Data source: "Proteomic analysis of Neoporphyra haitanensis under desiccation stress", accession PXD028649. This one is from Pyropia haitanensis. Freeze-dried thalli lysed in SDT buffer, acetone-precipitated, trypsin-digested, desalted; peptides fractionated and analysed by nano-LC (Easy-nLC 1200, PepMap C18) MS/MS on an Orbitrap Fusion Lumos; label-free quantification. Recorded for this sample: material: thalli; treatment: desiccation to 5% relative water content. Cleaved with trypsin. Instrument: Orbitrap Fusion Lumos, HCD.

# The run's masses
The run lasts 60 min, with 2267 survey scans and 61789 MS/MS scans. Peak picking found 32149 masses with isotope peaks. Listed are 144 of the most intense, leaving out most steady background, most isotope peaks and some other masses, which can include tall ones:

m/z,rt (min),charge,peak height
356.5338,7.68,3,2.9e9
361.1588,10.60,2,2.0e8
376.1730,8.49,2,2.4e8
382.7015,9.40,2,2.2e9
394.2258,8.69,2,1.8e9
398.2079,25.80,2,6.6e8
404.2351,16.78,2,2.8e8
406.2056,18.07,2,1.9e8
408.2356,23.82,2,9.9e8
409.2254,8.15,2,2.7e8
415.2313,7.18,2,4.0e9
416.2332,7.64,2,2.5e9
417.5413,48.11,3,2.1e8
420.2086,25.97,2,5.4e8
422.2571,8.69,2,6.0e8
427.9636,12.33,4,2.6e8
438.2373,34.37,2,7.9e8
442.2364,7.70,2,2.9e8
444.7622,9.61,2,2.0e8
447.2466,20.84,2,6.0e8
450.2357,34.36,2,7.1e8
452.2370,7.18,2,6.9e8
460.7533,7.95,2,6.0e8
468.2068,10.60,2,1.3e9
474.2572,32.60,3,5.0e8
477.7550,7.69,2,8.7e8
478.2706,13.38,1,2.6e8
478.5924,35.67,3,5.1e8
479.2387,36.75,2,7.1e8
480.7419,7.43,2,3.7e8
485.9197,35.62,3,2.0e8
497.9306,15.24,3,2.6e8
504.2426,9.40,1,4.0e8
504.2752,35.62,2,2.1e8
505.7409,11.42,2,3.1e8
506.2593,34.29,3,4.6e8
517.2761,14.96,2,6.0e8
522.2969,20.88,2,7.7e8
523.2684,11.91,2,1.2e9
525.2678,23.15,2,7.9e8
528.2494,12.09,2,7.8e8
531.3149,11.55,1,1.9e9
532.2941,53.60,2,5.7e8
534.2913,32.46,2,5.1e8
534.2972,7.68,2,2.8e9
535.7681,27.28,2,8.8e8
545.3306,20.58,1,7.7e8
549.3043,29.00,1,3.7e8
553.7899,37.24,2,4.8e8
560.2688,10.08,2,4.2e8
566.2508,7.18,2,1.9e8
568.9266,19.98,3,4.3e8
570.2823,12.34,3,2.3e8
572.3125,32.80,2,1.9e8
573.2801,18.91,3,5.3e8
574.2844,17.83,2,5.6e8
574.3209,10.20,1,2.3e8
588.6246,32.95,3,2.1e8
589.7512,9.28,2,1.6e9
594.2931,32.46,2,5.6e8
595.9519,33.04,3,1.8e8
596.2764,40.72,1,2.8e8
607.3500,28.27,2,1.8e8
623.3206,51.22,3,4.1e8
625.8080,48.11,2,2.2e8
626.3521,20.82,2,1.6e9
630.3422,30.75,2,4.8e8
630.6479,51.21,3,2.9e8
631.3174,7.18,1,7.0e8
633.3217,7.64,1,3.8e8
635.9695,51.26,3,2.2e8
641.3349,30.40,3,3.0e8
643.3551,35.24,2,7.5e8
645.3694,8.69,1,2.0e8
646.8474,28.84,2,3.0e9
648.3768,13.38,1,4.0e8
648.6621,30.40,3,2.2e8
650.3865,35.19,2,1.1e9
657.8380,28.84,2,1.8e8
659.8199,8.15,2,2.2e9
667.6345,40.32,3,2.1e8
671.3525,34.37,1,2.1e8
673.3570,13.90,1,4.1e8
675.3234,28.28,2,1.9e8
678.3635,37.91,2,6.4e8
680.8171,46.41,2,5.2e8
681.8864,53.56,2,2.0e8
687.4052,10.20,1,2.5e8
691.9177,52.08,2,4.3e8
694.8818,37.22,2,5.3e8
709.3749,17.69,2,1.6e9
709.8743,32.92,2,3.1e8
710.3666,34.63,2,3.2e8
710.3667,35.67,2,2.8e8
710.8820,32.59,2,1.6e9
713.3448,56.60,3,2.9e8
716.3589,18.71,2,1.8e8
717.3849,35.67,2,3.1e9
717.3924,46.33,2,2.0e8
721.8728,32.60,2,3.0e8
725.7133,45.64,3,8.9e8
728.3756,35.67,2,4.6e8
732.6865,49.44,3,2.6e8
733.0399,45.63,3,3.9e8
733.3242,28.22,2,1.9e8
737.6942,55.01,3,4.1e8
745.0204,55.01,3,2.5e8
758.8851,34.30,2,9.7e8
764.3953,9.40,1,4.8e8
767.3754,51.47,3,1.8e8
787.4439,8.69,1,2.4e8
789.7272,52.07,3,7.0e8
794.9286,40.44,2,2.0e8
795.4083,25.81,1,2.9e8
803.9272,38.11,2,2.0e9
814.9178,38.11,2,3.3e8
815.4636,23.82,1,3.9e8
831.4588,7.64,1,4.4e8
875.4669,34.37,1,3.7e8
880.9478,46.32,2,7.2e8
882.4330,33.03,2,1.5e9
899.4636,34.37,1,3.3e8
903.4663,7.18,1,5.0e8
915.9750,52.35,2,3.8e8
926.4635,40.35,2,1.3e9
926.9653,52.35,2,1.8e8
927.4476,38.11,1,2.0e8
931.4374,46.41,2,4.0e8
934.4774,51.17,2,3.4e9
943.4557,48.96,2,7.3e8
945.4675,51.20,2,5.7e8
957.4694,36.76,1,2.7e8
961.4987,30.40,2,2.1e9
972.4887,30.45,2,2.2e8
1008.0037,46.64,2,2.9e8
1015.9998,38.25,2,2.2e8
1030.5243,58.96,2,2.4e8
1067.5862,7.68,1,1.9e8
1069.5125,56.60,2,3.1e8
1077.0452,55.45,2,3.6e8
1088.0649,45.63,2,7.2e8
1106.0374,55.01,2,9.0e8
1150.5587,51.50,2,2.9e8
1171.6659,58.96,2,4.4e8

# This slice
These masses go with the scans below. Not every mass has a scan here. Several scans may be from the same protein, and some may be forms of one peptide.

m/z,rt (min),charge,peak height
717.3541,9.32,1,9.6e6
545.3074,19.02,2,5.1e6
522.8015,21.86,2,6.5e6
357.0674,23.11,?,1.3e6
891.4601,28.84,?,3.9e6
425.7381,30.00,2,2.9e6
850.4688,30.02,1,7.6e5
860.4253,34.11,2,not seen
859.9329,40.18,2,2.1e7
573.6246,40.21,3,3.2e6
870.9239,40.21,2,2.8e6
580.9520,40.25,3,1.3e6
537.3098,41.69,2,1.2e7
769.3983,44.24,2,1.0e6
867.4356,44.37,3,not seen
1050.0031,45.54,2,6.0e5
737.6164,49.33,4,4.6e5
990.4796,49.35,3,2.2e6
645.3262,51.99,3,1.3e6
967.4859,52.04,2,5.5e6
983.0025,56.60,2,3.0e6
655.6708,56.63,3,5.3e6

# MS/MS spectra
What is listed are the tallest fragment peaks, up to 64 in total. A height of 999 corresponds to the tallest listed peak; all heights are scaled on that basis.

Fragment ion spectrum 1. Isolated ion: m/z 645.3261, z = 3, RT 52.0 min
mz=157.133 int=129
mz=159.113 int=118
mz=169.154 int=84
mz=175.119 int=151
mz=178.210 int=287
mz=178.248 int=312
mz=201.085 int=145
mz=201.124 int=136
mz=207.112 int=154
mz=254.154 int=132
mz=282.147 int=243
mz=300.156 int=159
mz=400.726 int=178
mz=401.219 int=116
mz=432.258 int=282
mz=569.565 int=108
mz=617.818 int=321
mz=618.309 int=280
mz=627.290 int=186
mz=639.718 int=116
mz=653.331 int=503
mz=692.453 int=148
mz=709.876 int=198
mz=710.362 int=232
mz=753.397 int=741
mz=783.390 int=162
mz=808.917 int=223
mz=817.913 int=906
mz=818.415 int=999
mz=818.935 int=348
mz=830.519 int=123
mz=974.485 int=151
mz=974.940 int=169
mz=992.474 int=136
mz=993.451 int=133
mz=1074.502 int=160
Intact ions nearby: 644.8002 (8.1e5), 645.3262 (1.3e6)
Candidate: [+42.0106]-ASVESLAATFDRPDGTVR (firm, 99%)
Annotated peaks: y1 175.12 | b2 201.09 | SL internal 201.12 | b3-H2O 282.15 | b3 300.16 | y7++ 400.73 | y4 432.26 | y11++ 617.82 | y12++ 653.33 | y13++ 709.88 | y14++ 753.40 | y15-H2O++ 808.92 | y15++ 817.91 | y15++ 13C 818.42

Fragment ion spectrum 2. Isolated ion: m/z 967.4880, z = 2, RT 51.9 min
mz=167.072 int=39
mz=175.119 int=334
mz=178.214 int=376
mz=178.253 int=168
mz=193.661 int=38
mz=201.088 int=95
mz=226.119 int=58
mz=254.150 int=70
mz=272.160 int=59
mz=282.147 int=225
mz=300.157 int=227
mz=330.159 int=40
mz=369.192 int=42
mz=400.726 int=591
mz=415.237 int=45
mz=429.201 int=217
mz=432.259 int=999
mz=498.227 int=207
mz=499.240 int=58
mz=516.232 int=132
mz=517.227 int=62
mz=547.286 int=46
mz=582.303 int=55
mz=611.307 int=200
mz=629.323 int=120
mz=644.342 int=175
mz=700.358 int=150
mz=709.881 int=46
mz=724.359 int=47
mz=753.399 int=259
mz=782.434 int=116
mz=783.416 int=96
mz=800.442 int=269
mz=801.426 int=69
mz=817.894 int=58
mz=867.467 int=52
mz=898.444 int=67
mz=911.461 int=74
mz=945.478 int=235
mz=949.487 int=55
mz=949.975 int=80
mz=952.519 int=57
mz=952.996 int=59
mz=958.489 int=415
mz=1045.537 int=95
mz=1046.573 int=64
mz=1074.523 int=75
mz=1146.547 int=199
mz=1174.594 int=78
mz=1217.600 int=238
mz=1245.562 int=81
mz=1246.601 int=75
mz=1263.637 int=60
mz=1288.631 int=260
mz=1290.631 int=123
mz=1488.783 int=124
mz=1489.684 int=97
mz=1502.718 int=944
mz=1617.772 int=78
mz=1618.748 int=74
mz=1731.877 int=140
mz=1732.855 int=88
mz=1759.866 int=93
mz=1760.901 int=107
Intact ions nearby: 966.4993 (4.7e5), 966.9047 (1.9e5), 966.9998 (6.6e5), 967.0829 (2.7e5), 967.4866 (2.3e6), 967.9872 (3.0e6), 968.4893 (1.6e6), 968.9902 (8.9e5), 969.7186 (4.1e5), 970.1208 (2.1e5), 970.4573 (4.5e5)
Same neutral mass as scan 1, at another charge and at about the same time. The peaks in common include that scan's b2, b3, y1, y4, y13++ and y14++.
Candidate: [+42.0106]-ASVESLAATFDRPDGTVR (firm, 99%)
Annotated peaks: y1 175.12 | b2 201.09 | a3 272.16 | b3-H2O 282.15 | b3 300.16 | DRP internal 369.19 | y4-NH3 415.24 | b4 429.20 | y4 432.26 | b5-H2O 498.23 | b5 516.23 | y5 547.29 | y10++ 582.30 | b6-H2O 611.31 | b6 629.32 | y6 644.34 | b7 700.36 | y13++ 709.88 | y14++ 753.40 | y7-H2O 782.43 | y7-NH3 783.42 | y7 800.44 | y16++ 867.47 | y8-NH3 898.44 | prec-H2O++ 958.49 | y10-NH3 1146.55 | y11-NH3 1217.60 | y12-NH3 1288.63 | b12 1290.63 | b14 1502.72 | y15-NH3 1617.77 | b17 1759.87

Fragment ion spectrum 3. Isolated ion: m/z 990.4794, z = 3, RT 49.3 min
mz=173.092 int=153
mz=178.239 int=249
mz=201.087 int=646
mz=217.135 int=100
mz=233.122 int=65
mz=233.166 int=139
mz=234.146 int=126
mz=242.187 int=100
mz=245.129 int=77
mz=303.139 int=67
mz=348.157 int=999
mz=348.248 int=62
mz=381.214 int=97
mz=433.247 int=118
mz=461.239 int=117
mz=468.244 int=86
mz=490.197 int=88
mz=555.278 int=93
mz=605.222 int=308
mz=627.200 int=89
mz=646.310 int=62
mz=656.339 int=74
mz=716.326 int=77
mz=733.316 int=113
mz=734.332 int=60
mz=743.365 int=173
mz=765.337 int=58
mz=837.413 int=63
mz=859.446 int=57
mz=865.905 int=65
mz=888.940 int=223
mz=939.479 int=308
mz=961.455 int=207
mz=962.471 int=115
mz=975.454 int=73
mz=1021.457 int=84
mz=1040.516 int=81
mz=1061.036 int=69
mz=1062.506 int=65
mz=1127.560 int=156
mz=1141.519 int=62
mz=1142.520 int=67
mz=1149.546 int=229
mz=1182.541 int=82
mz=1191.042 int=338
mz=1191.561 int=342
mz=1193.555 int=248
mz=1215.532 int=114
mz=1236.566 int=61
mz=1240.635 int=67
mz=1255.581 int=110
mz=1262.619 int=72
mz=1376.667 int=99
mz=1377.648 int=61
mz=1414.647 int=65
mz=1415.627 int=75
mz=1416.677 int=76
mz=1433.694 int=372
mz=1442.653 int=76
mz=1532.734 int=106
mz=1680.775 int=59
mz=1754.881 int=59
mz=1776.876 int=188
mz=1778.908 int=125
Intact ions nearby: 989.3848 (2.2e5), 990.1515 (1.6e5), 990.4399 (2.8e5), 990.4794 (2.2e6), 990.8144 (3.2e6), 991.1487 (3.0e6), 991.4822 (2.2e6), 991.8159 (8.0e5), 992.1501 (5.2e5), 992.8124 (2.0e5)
Candidate: unassigned

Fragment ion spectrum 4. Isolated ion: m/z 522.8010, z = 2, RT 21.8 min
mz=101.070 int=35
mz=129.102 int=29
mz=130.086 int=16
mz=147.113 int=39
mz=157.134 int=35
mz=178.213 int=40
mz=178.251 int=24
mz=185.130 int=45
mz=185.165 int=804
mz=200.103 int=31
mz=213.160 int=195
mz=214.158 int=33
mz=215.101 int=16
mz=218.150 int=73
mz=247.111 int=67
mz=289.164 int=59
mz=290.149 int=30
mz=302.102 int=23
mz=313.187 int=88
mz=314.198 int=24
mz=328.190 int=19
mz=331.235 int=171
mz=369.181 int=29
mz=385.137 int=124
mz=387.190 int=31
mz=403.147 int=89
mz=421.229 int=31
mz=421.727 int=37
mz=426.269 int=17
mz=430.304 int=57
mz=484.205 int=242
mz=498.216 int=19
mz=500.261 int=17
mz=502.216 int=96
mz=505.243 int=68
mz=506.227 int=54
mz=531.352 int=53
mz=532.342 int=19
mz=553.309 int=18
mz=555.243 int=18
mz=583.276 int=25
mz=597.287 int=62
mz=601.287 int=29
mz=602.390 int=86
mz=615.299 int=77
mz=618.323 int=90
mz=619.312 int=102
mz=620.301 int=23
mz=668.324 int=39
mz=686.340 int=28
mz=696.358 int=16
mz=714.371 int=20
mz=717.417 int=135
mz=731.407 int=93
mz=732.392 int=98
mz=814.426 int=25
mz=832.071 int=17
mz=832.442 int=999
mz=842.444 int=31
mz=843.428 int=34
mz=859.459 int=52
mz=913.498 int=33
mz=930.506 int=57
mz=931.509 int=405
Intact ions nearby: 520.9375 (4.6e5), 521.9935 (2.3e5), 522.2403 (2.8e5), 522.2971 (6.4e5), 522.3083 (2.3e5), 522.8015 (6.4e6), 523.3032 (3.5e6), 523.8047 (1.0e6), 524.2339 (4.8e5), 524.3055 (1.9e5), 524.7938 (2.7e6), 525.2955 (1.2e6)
Candidate: IVDDATVLAK (firm, 99%)
Annotated peaks: y1-H2O 129.10 | y1-NH3 130.09 | y1 147.11 | a2 185.17 | b2 213.16 | VD internal 215.10 | y2 218.15 | DDA internal 302.10 | b3 328.19 | y3 331.24 | DATV internal 387.19 | DDAT internal 403.15 | y4 430.30 | y5 531.35 | b6-H2O 597.29 | y6 602.39 | b6 615.30 | b7-H2O 696.36 | b7 714.37 | y7 717.42 | y8-H2O 814.43 | y8 832.44 | y9-H2O 913.50 | y9 931.51
Likely interfering peptide: IAQILTDNR (2+, m/z 522.30): b2 185.13 | y2 289.16 | b3 313.19 | b4 426.27 | y5 618.32 | y6 731.41 | y8 930.51

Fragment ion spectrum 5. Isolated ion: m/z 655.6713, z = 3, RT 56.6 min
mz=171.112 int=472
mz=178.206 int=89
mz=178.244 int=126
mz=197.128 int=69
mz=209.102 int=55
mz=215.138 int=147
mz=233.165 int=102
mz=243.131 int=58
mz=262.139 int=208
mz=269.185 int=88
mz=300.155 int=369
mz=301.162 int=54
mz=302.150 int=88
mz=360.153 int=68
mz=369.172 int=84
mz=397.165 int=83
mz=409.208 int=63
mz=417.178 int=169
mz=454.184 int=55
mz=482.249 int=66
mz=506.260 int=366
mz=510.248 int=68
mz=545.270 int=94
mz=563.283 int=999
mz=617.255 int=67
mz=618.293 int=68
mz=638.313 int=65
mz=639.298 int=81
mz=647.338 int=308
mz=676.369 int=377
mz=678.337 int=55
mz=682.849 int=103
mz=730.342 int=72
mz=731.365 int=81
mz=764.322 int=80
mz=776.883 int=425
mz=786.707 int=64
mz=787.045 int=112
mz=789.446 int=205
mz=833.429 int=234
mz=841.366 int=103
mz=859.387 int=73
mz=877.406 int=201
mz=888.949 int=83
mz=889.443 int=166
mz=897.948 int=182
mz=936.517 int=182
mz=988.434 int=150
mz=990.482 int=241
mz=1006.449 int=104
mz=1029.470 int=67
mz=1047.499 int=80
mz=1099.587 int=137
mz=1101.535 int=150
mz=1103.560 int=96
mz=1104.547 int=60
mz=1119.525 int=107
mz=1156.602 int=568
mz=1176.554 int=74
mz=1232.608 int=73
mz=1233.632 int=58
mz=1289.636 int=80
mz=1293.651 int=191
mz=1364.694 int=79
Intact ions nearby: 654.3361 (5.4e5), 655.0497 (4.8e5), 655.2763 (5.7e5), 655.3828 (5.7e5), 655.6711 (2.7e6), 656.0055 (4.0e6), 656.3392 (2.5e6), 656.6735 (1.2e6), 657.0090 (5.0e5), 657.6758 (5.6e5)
Candidate: GLEIGMAHGYFLIGPFDK (firm, 99%)
Annotated peaks: b2 171.11 | AH internal 209.10 | LE-CO internal 215.14 | LE internal 243.13 | y2 262.14 | b3 300.16 | GPF internal 302.15 | PFD internal 360.15 | GMAH internal 397.17 | y3 409.21 | GPFD internal 417.18 | y4 506.26 | y5-H2O 545.27 | y5 563.28 | y11++ 647.34 | y6 676.37 | y12++ 682.85 | y14++ 776.88 | y7 789.45 | y15++ 833.43 | y16-H2O++ 888.95 | y16-NH3++ 889.44 | y16++ 897.95 | y8 936.52 | b10 1029.47 | y9 1099.59 | y10 1156.60 | b11 1176.55 | b12 1289.64 | y11 1293.65 | y12 1364.69

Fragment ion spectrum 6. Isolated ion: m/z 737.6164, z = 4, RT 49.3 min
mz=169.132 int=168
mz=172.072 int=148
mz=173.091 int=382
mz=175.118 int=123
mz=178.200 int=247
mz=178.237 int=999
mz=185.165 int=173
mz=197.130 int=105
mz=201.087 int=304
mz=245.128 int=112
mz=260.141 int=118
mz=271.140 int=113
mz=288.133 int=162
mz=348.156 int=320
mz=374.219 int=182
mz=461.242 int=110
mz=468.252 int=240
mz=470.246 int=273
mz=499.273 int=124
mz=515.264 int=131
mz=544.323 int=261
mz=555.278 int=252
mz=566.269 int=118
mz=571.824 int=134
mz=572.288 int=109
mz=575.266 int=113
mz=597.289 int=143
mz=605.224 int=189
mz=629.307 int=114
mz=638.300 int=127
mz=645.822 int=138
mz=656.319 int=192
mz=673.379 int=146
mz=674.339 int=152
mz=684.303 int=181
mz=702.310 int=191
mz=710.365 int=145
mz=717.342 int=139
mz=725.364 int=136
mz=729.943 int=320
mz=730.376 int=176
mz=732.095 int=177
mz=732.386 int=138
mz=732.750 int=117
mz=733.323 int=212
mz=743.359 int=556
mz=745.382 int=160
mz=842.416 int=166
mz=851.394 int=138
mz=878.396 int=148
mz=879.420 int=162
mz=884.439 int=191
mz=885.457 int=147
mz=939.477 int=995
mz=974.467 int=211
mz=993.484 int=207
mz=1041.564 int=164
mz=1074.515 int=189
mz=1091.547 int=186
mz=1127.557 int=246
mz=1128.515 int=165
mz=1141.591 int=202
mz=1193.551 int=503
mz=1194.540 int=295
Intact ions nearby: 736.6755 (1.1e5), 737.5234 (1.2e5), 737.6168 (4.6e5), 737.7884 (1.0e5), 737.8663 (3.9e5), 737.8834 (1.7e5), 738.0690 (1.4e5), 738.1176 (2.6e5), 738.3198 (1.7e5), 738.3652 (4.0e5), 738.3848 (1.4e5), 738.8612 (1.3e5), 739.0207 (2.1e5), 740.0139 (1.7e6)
Candidate: AEFIKPYNDDPFVGNLSTPVSTSSFSK (good, 90%)
Annotated peaks: a2 173.09 | b2 201.09 | VGN internal 271.14 | b3 348.16 | b4 461.24 | y4 468.25 | y9++ 470.25 | PFVGN internal 515.26 | y5 555.28 | b10++ 597.29 | PYNDD internal 605.22 | y6 656.32 | y7 743.36 | y8 842.42 | y9 939.48 | y11 1127.56 | b10 1193.55

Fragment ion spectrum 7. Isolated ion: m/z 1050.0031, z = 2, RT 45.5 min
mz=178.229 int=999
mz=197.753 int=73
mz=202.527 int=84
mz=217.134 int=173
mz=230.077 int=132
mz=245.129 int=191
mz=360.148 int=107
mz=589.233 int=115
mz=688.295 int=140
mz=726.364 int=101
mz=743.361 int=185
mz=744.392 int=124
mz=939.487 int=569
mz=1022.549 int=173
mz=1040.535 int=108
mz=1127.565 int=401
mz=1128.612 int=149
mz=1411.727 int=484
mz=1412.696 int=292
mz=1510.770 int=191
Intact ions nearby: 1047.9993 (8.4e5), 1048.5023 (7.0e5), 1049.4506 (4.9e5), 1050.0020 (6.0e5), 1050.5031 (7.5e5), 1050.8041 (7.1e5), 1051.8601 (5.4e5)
Compared with scan 6, this peptide measures about 848.44 Da lighter. Shared peaks include that scan's y7, y9 and y11.
Candidate: NDDPFVGNLSTPVSTSSFSK (good, 90%)
Annotated peaks: PF-CO internal 217.13 | b2 230.08 | PF internal 245.13 | b5 589.23 | b6 688.30 | y7 743.36 | y9 939.49 | y10 1040.54 | y11 1127.57 | y14 1411.73 | y15 1510.77

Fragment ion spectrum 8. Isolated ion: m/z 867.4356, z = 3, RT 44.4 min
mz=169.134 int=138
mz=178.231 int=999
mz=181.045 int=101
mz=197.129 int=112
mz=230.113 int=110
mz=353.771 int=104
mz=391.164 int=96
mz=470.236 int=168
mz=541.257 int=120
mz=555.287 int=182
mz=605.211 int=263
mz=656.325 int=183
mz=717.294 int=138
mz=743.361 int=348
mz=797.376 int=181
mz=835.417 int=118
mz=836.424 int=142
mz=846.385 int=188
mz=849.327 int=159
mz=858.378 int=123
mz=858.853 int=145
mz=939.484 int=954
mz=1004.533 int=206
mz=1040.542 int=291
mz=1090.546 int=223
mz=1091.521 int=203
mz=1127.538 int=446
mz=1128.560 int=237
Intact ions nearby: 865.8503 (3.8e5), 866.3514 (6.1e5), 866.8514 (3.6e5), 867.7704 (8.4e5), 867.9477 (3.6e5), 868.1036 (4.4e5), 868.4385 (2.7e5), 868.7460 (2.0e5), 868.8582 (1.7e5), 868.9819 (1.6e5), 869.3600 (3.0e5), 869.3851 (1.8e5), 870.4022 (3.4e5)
Compared with scan 6, this peptide measures about 347.15 Da lighter. Recurring here: that scan's y5, y6, y7, y9, y9++ and y11. Shifted by that mass: scan 6's b10 to 846.39 (b7 here).
Candidate: IKPYNDDPFVGNLSTPVSTSSFSK (good, 90%)
Annotated peaks: PV-CO internal 169.13 | PV internal 197.13 | y9++ 470.24 | y5 555.29 | y6 656.33 | y7 743.36 | b7 846.39 | y9 939.48 | y10 1040.54 | y11 1127.54

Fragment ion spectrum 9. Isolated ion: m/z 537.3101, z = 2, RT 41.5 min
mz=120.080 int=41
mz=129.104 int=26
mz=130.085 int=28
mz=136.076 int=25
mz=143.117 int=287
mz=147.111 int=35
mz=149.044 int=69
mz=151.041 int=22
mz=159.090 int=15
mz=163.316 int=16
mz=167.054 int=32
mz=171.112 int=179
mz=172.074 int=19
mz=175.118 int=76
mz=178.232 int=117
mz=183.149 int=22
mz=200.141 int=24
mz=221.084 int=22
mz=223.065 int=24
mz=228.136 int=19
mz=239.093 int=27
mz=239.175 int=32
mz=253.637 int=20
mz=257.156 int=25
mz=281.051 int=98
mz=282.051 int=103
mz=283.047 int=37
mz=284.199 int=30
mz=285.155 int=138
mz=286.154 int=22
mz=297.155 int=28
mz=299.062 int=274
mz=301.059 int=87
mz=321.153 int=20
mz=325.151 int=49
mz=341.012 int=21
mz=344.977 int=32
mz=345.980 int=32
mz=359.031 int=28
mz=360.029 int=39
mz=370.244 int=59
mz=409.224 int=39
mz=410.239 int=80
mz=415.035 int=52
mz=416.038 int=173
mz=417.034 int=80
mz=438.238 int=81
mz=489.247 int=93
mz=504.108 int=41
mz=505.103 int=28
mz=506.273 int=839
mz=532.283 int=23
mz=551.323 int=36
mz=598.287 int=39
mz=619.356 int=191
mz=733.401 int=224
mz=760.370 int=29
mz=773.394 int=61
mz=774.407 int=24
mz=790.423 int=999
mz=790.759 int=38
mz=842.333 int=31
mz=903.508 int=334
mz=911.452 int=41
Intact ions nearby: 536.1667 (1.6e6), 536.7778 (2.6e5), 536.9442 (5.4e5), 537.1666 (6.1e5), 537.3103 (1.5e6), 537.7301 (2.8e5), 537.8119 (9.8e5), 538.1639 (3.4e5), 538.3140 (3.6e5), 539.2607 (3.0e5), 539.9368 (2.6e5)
Candidate: GLLGNLPAYR (firm, 99%)
Annotated peaks: Imm-Y 136.08 | a2 143.12 | b2 171.11 | GN internal 172.07 | y1 175.12 | NL-CO internal 200.14 | NL internal 228.14 | b3 284.20 | LGN internal 285.16 | y2-NH3 321.15 | y3 409.22 | b5-NH3 438.24 | y4-NH3 489.25 | y4 506.27 | b6-NH3 551.32 | y5 619.36 | y6 733.40 | y7-NH3 773.39 | y7 790.42 | y8 903.51

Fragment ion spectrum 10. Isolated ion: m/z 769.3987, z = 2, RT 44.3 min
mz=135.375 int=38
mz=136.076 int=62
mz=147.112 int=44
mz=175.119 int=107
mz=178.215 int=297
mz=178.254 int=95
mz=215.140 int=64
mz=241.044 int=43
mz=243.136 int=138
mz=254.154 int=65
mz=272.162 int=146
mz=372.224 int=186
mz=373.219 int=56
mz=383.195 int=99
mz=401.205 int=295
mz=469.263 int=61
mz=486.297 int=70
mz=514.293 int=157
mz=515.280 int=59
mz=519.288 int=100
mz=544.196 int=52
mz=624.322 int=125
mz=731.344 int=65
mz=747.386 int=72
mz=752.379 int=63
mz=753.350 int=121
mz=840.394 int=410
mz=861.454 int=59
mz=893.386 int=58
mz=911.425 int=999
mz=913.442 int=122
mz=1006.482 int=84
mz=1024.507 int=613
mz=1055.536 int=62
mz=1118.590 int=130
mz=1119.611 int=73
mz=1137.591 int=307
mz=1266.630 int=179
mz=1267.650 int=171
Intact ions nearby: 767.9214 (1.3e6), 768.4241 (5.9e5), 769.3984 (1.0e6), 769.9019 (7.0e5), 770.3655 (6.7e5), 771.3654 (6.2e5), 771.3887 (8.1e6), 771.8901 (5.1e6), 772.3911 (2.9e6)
Candidate: TGIELIASENFTSR (firm, 99%)
Annotated peaks: y1 175.12 | IE-CO internal 215.14 | IE internal 243.14 | b3-H2O 254.15 | b3 272.16 | b4-H2O 383.20 | b4 401.21 | a5 486.30 | b5 514.29 | y5 624.32 | y6 753.35 | y7 840.39 | y8 911.43 | y9-H2O 1006.48 | y9 1024.51 | y10 1137.59 | y11 1266.63

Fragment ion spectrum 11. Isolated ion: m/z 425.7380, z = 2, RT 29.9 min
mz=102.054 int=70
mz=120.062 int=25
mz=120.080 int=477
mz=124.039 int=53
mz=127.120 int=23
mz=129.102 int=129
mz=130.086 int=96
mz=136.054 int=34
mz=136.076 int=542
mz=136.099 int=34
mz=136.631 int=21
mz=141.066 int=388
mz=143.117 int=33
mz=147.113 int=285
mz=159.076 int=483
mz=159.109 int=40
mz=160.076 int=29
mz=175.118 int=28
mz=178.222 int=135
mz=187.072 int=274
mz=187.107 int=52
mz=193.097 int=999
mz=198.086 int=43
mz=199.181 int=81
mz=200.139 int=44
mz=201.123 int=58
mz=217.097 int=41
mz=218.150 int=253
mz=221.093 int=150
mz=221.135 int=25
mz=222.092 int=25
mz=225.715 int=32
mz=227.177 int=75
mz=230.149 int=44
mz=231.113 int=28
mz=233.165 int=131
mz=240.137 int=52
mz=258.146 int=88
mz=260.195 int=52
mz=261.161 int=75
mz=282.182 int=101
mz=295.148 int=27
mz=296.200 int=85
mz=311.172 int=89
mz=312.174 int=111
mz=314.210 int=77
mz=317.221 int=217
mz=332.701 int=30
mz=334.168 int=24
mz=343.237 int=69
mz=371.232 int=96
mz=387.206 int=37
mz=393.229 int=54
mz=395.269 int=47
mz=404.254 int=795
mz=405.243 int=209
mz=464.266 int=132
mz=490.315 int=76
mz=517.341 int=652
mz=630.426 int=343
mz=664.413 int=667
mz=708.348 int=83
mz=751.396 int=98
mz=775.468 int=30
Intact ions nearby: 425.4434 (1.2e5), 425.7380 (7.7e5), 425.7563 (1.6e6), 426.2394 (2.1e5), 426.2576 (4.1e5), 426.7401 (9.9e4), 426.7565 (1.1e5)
Candidate: GEFLSGIK (good, 95%)
Annotated peaks: Imm-E 102.05 | Imm-F 120.08 | y1-H2O 129.10 | y1-NH3 130.09 | y1 147.11 | a2 159.08 | b2 187.07 | LS internal 201.12 | FL-CO internal 233.17 | LSG-H2O internal 240.14 | LSG internal 258.15 | y2 260.20 | FL internal 261.16 | y3 317.22 | y6++ 332.70 | LSGI internal 371.23 | y4 404.25 | y5 517.34 | y6 664.41

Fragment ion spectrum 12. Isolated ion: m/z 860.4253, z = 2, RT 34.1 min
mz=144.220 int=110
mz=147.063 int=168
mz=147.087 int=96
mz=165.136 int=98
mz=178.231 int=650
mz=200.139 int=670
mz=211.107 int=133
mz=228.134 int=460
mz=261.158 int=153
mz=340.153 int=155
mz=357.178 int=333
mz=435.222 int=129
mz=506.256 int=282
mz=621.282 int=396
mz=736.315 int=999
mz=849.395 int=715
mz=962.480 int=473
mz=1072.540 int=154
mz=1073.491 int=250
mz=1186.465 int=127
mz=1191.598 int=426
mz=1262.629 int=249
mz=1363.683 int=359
Candidate: NLETATQLLN[+0.9840]DASSNK (firm, 99%)
Annotated peaks: a2 200.14 | b2-NH3 211.11 | b2 228.13 | y2 261.16 | b3-NH3 340.15 | b3 357.18 | y4 435.22 | y5 506.26 | y6 621.28 | y7 736.32 | y8 849.40 | y9 962.48 | y10-H2O 1072.54 | y10-NH3 1073.49 | y11 1191.60 | y12 1262.63 | y13 1363.68

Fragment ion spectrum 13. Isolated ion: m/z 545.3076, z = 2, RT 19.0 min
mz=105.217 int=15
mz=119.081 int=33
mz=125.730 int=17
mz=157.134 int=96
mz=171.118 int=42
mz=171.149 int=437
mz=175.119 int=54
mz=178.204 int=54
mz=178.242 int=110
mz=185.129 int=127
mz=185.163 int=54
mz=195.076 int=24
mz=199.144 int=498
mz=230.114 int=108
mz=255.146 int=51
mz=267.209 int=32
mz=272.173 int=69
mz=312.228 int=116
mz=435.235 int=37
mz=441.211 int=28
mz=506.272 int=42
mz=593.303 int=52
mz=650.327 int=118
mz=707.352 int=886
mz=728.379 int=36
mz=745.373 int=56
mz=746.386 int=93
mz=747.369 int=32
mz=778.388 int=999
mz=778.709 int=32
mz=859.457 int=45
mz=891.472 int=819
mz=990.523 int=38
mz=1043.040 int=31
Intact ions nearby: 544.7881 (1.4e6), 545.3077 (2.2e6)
Candidate: VVIAGGSAYPR (firm, 99%)
Annotated peaks: IA-CO internal 157.13 | a2 171.15 | y1 175.12 | IA internal 185.13 | b2 199.14 | y2-NH3 255.15 | y2 272.17 | b3 312.23 | y3 435.24 | y4 506.27 | y5 593.30 | y6 650.33 | y7 707.35 | y8 778.39 | y9 891.47 | y10 990.52

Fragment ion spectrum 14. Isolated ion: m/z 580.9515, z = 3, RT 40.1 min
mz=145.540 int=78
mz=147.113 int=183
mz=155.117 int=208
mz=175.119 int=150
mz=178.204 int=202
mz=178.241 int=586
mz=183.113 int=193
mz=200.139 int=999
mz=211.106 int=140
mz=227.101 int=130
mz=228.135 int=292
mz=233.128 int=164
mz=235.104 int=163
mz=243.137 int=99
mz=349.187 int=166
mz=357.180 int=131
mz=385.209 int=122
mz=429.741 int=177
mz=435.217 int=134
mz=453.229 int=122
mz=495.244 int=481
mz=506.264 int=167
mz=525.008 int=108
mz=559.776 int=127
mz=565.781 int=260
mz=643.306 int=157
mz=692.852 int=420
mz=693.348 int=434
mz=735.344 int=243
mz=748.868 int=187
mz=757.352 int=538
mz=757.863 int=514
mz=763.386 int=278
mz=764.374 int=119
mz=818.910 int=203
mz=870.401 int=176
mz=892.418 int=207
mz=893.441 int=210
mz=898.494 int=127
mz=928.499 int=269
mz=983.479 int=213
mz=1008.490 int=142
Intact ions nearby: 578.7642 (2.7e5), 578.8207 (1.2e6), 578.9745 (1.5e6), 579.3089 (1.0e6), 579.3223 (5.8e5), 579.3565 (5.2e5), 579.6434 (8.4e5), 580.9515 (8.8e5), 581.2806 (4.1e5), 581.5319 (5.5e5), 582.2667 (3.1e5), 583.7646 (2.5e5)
Candidate: NLETATQLLNDASSNK with a sodium ion in place of a proton (+21.982 Da); the site is not settled (tentative, 40%)
Annotated peaks: y1 147.11 | a2 200.14 | b2-NH3 211.11 | b2 228.14 | b3 357.18 | y4 435.22 | y5 506.26 | y14++ 757.35 | y8 870.40 | y9 983.48

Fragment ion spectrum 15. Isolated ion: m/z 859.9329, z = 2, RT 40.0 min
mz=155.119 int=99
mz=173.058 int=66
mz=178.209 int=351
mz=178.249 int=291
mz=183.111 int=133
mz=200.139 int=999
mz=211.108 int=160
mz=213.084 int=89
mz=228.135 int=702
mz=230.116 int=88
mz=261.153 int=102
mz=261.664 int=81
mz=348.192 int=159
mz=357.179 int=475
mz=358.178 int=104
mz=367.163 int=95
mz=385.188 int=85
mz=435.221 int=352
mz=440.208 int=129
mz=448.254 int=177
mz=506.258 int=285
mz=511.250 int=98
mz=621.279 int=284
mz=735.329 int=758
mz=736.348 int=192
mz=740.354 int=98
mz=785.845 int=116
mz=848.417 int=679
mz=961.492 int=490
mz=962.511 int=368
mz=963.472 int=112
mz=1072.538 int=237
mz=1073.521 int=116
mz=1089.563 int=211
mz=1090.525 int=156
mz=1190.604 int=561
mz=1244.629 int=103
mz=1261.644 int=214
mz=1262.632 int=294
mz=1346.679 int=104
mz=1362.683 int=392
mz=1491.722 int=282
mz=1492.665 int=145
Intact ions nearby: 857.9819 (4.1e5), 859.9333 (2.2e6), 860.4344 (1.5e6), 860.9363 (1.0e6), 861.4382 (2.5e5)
Relative to scan 12, this peptide measures about 0.98 Da lighter. Shared peaks include that scan's b2, b3, y2, y4, y5 and y6. Moved by the same mass: that scan's y7 to 735.33, y8 to 848.42, y9 to 961.49, y11 to 1190.60, y12 to 1261.64.
Candidate: NLETATQLLNDASSNK (firm, 99%)
Annotated peaks: a2 200.14 | b2-NH3 211.11 | b2 228.14 | TQ internal 230.12 | y2 261.15 | y3 348.19 | b3 357.18 | y4 435.22 | b4-H2O 440.21 | y5 506.26 | b5-H2O 511.25 | y6 621.28 | y7 735.33 | b7-H2O 740.35 | y8 848.42 | y9 961.49 | y10-NH3 1072.54 | y10 1089.56 | y11 1190.60 | y12-NH3 1244.63 | y12 1261.64 | y13 1362.68 | y14 1491.72

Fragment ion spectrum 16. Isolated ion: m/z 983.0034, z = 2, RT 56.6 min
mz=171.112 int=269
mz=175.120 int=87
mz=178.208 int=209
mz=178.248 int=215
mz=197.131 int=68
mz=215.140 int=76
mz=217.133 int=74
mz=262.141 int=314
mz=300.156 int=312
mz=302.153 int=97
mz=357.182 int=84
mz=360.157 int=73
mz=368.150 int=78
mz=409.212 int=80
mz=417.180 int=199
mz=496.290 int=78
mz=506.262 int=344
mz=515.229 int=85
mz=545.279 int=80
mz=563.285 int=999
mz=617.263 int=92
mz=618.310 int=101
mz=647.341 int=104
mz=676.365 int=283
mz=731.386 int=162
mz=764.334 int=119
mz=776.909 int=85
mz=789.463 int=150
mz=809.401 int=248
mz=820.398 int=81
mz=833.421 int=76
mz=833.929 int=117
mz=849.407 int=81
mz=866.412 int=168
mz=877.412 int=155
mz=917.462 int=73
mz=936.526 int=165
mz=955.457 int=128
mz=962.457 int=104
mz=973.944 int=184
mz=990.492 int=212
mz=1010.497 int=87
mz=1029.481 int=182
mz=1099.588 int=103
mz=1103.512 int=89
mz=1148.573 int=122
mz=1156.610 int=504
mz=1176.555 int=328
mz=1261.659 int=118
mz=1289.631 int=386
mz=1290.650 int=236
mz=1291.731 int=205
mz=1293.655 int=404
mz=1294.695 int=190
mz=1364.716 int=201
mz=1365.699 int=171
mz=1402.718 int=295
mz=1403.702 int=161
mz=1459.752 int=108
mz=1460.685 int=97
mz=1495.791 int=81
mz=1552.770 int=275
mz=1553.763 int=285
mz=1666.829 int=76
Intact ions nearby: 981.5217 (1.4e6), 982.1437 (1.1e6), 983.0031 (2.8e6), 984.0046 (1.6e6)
The same neutral mass as scan 5, in a different charge state and at about the same time. The peaks in common include scan 5's y7, y8, y9, y10, y11, y11++, y12 and y15++.
Candidate: GLEIGMAHGYFLIGPFDK (firm, 99%)
Annotated peaks: b2 171.11 | y2 262.14 | b3 300.16 | IGM internal 302.15 | PFD internal 360.16 | y3 409.21 | GPFD internal 417.18 | y4 506.26 | y5-H2O 545.28 | y5 563.29 | y11++ 647.34 | y6 676.37 | y7 789.46 | b8 809.40 | y15++ 833.42 | y15++ 13C 833.93 | b9 866.41 | y8 936.53 | b10 1029.48 | y9 1099.59 | y10 1156.61 | b11 1176.56 | b12 1289.63 | y11 1293.66 | y12 1364.72 | b13 1402.72 | b14 1459.75 | y14 1552.77 | y14 13C 1553.76

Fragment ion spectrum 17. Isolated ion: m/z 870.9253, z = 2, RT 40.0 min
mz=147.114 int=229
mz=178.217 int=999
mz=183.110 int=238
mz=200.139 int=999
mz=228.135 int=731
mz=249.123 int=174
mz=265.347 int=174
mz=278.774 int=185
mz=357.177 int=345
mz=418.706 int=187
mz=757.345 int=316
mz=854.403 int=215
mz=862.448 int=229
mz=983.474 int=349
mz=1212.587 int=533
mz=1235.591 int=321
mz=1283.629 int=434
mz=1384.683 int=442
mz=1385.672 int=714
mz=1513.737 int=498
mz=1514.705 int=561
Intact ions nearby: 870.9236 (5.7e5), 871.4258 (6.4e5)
Candidate: NLETATQLLNDASSNK with a sodium ion in place of a proton (+21.982 Da) (unlocalised) (tentative, 40%)
Annotated peaks: y1 147.11 | a2 200.14 | b2 228.14 | b3 357.18 | y14++ 757.35 | y9 983.47 | y11 1212.59 | b11 1235.59 | y12 1283.63 | y13 1384.68 | y14 1513.74

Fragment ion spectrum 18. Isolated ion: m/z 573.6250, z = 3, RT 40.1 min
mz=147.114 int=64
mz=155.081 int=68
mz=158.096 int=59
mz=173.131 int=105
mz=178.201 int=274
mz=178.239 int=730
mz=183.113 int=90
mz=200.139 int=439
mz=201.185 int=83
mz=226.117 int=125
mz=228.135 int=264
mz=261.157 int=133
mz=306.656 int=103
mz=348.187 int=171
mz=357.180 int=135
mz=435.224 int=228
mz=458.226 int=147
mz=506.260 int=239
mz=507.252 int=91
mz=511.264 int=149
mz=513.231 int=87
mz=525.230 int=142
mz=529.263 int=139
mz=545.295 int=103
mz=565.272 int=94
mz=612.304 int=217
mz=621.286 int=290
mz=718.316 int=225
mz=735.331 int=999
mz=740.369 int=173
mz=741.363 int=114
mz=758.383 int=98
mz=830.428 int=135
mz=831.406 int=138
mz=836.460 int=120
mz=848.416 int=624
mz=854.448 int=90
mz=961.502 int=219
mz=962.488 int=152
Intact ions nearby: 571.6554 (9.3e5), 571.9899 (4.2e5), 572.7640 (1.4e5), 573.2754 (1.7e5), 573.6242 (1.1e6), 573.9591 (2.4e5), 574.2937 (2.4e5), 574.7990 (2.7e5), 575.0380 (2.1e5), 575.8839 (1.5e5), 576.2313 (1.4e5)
The same neutral mass as scan 15, in a different charge state and at about the same time. Recurring here: scan 15's y2, y3, y4, y5, y6, y7, y8 and y9.
Candidate: NLETATQLLNDASSNK (firm, 99%)
Annotated peaks: y1 147.11 | a2 200.14 | b2 228.14 | y2 261.16 | y3 348.19 | b3 357.18 | y4 435.22 | b4 458.23 | y5 506.26 | b5 529.26 | b6-H2O 612.30 | y6 621.29 | y7-NH3 718.32 | y7 735.33 | b7-H2O 740.37 | b7 758.38 | y8 848.42 | y9 961.50

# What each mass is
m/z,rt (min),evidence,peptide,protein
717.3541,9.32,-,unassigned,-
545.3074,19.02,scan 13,VVIAGGSAYPR,Uncharacterized protein (A0ACC3BQ44)
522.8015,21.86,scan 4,IVDDATVLAK,Uncharacterized protein (A0ACC3BTS2)
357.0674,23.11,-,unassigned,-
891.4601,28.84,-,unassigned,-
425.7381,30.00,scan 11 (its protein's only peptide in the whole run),GEFLSGIK,Uncharacterized protein (A0ACC3BU67) (rests on one peptide)
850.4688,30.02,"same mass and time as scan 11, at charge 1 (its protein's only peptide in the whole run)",GEFLSGIK,Uncharacterized protein (A0ACC3BU67) (rests on one peptide)
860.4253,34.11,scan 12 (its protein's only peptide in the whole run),NLETATQLLN[+0.9840]DASSNK,atpE (rests on one peptide)
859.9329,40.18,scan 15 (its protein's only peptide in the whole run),NLETATQLLNDASSNK,atpE (rests on one peptide)
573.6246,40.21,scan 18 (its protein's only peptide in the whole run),NLETATQLLNDASSNK,atpE (rests on one peptide)
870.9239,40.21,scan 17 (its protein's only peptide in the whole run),NLETATQLLNDASSNK with a sodium ion in place of a proton (+21.982 Da); the site is not settled (only a guess),"atpE, if the peptide is right (rests on one peptide)"
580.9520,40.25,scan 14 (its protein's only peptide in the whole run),"NLETATQLLNDASSNK, carrying a sodium ion in place of a proton (+21.982 Da) at an undetermined site (only a guess)","atpE, if the peptide is right (rests on one peptide)"
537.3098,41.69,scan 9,GLLGNLPAYR,psaL
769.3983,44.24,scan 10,TGIELIASENFTSR,Uncharacterized protein (A0ACC3BQ44)
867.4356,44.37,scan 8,IKPYNDDPFVGNLSTPVSTSSFSK,psaL
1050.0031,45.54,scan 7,NDDPFVGNLSTPVSTSSFSK,psaL
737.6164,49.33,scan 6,AEFIKPYNDDPFVGNLSTPVSTSSFSK,psaL
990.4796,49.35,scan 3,unassigned,-
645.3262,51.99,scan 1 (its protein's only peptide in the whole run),[+42.0106]-ASVESLAATFDRPDGTVR,Uncharacterized protein (A0ACC3CBA3) (rests on one peptide)
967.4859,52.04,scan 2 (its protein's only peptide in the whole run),[+42.0106]-ASVESLAATFDRPDGTVR,Uncharacterized protein (A0ACC3CBA3) (rests on one peptide)
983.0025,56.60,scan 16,GLEIGMAHGYFLIGPFDK,psaL
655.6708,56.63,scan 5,GLEIGMAHGYFLIGPFDK,psaL

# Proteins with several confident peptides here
- Scans 5, 6, 7, 8, 9 and 16: 5 peptides of Photosystem I reaction center subunit XI (psaL, M9PQN2, Pyropia haitanensis). These scans cover residues 2-38 and 47-64 of its 153 residues.
- Scans 10 and 13: 2 peptides of Uncharacterized protein (I4F81_002660, A0ACC3BQ44, Pyropia yezoensis). These scans cover residues 101-114 and 252-262 of its 528 residues.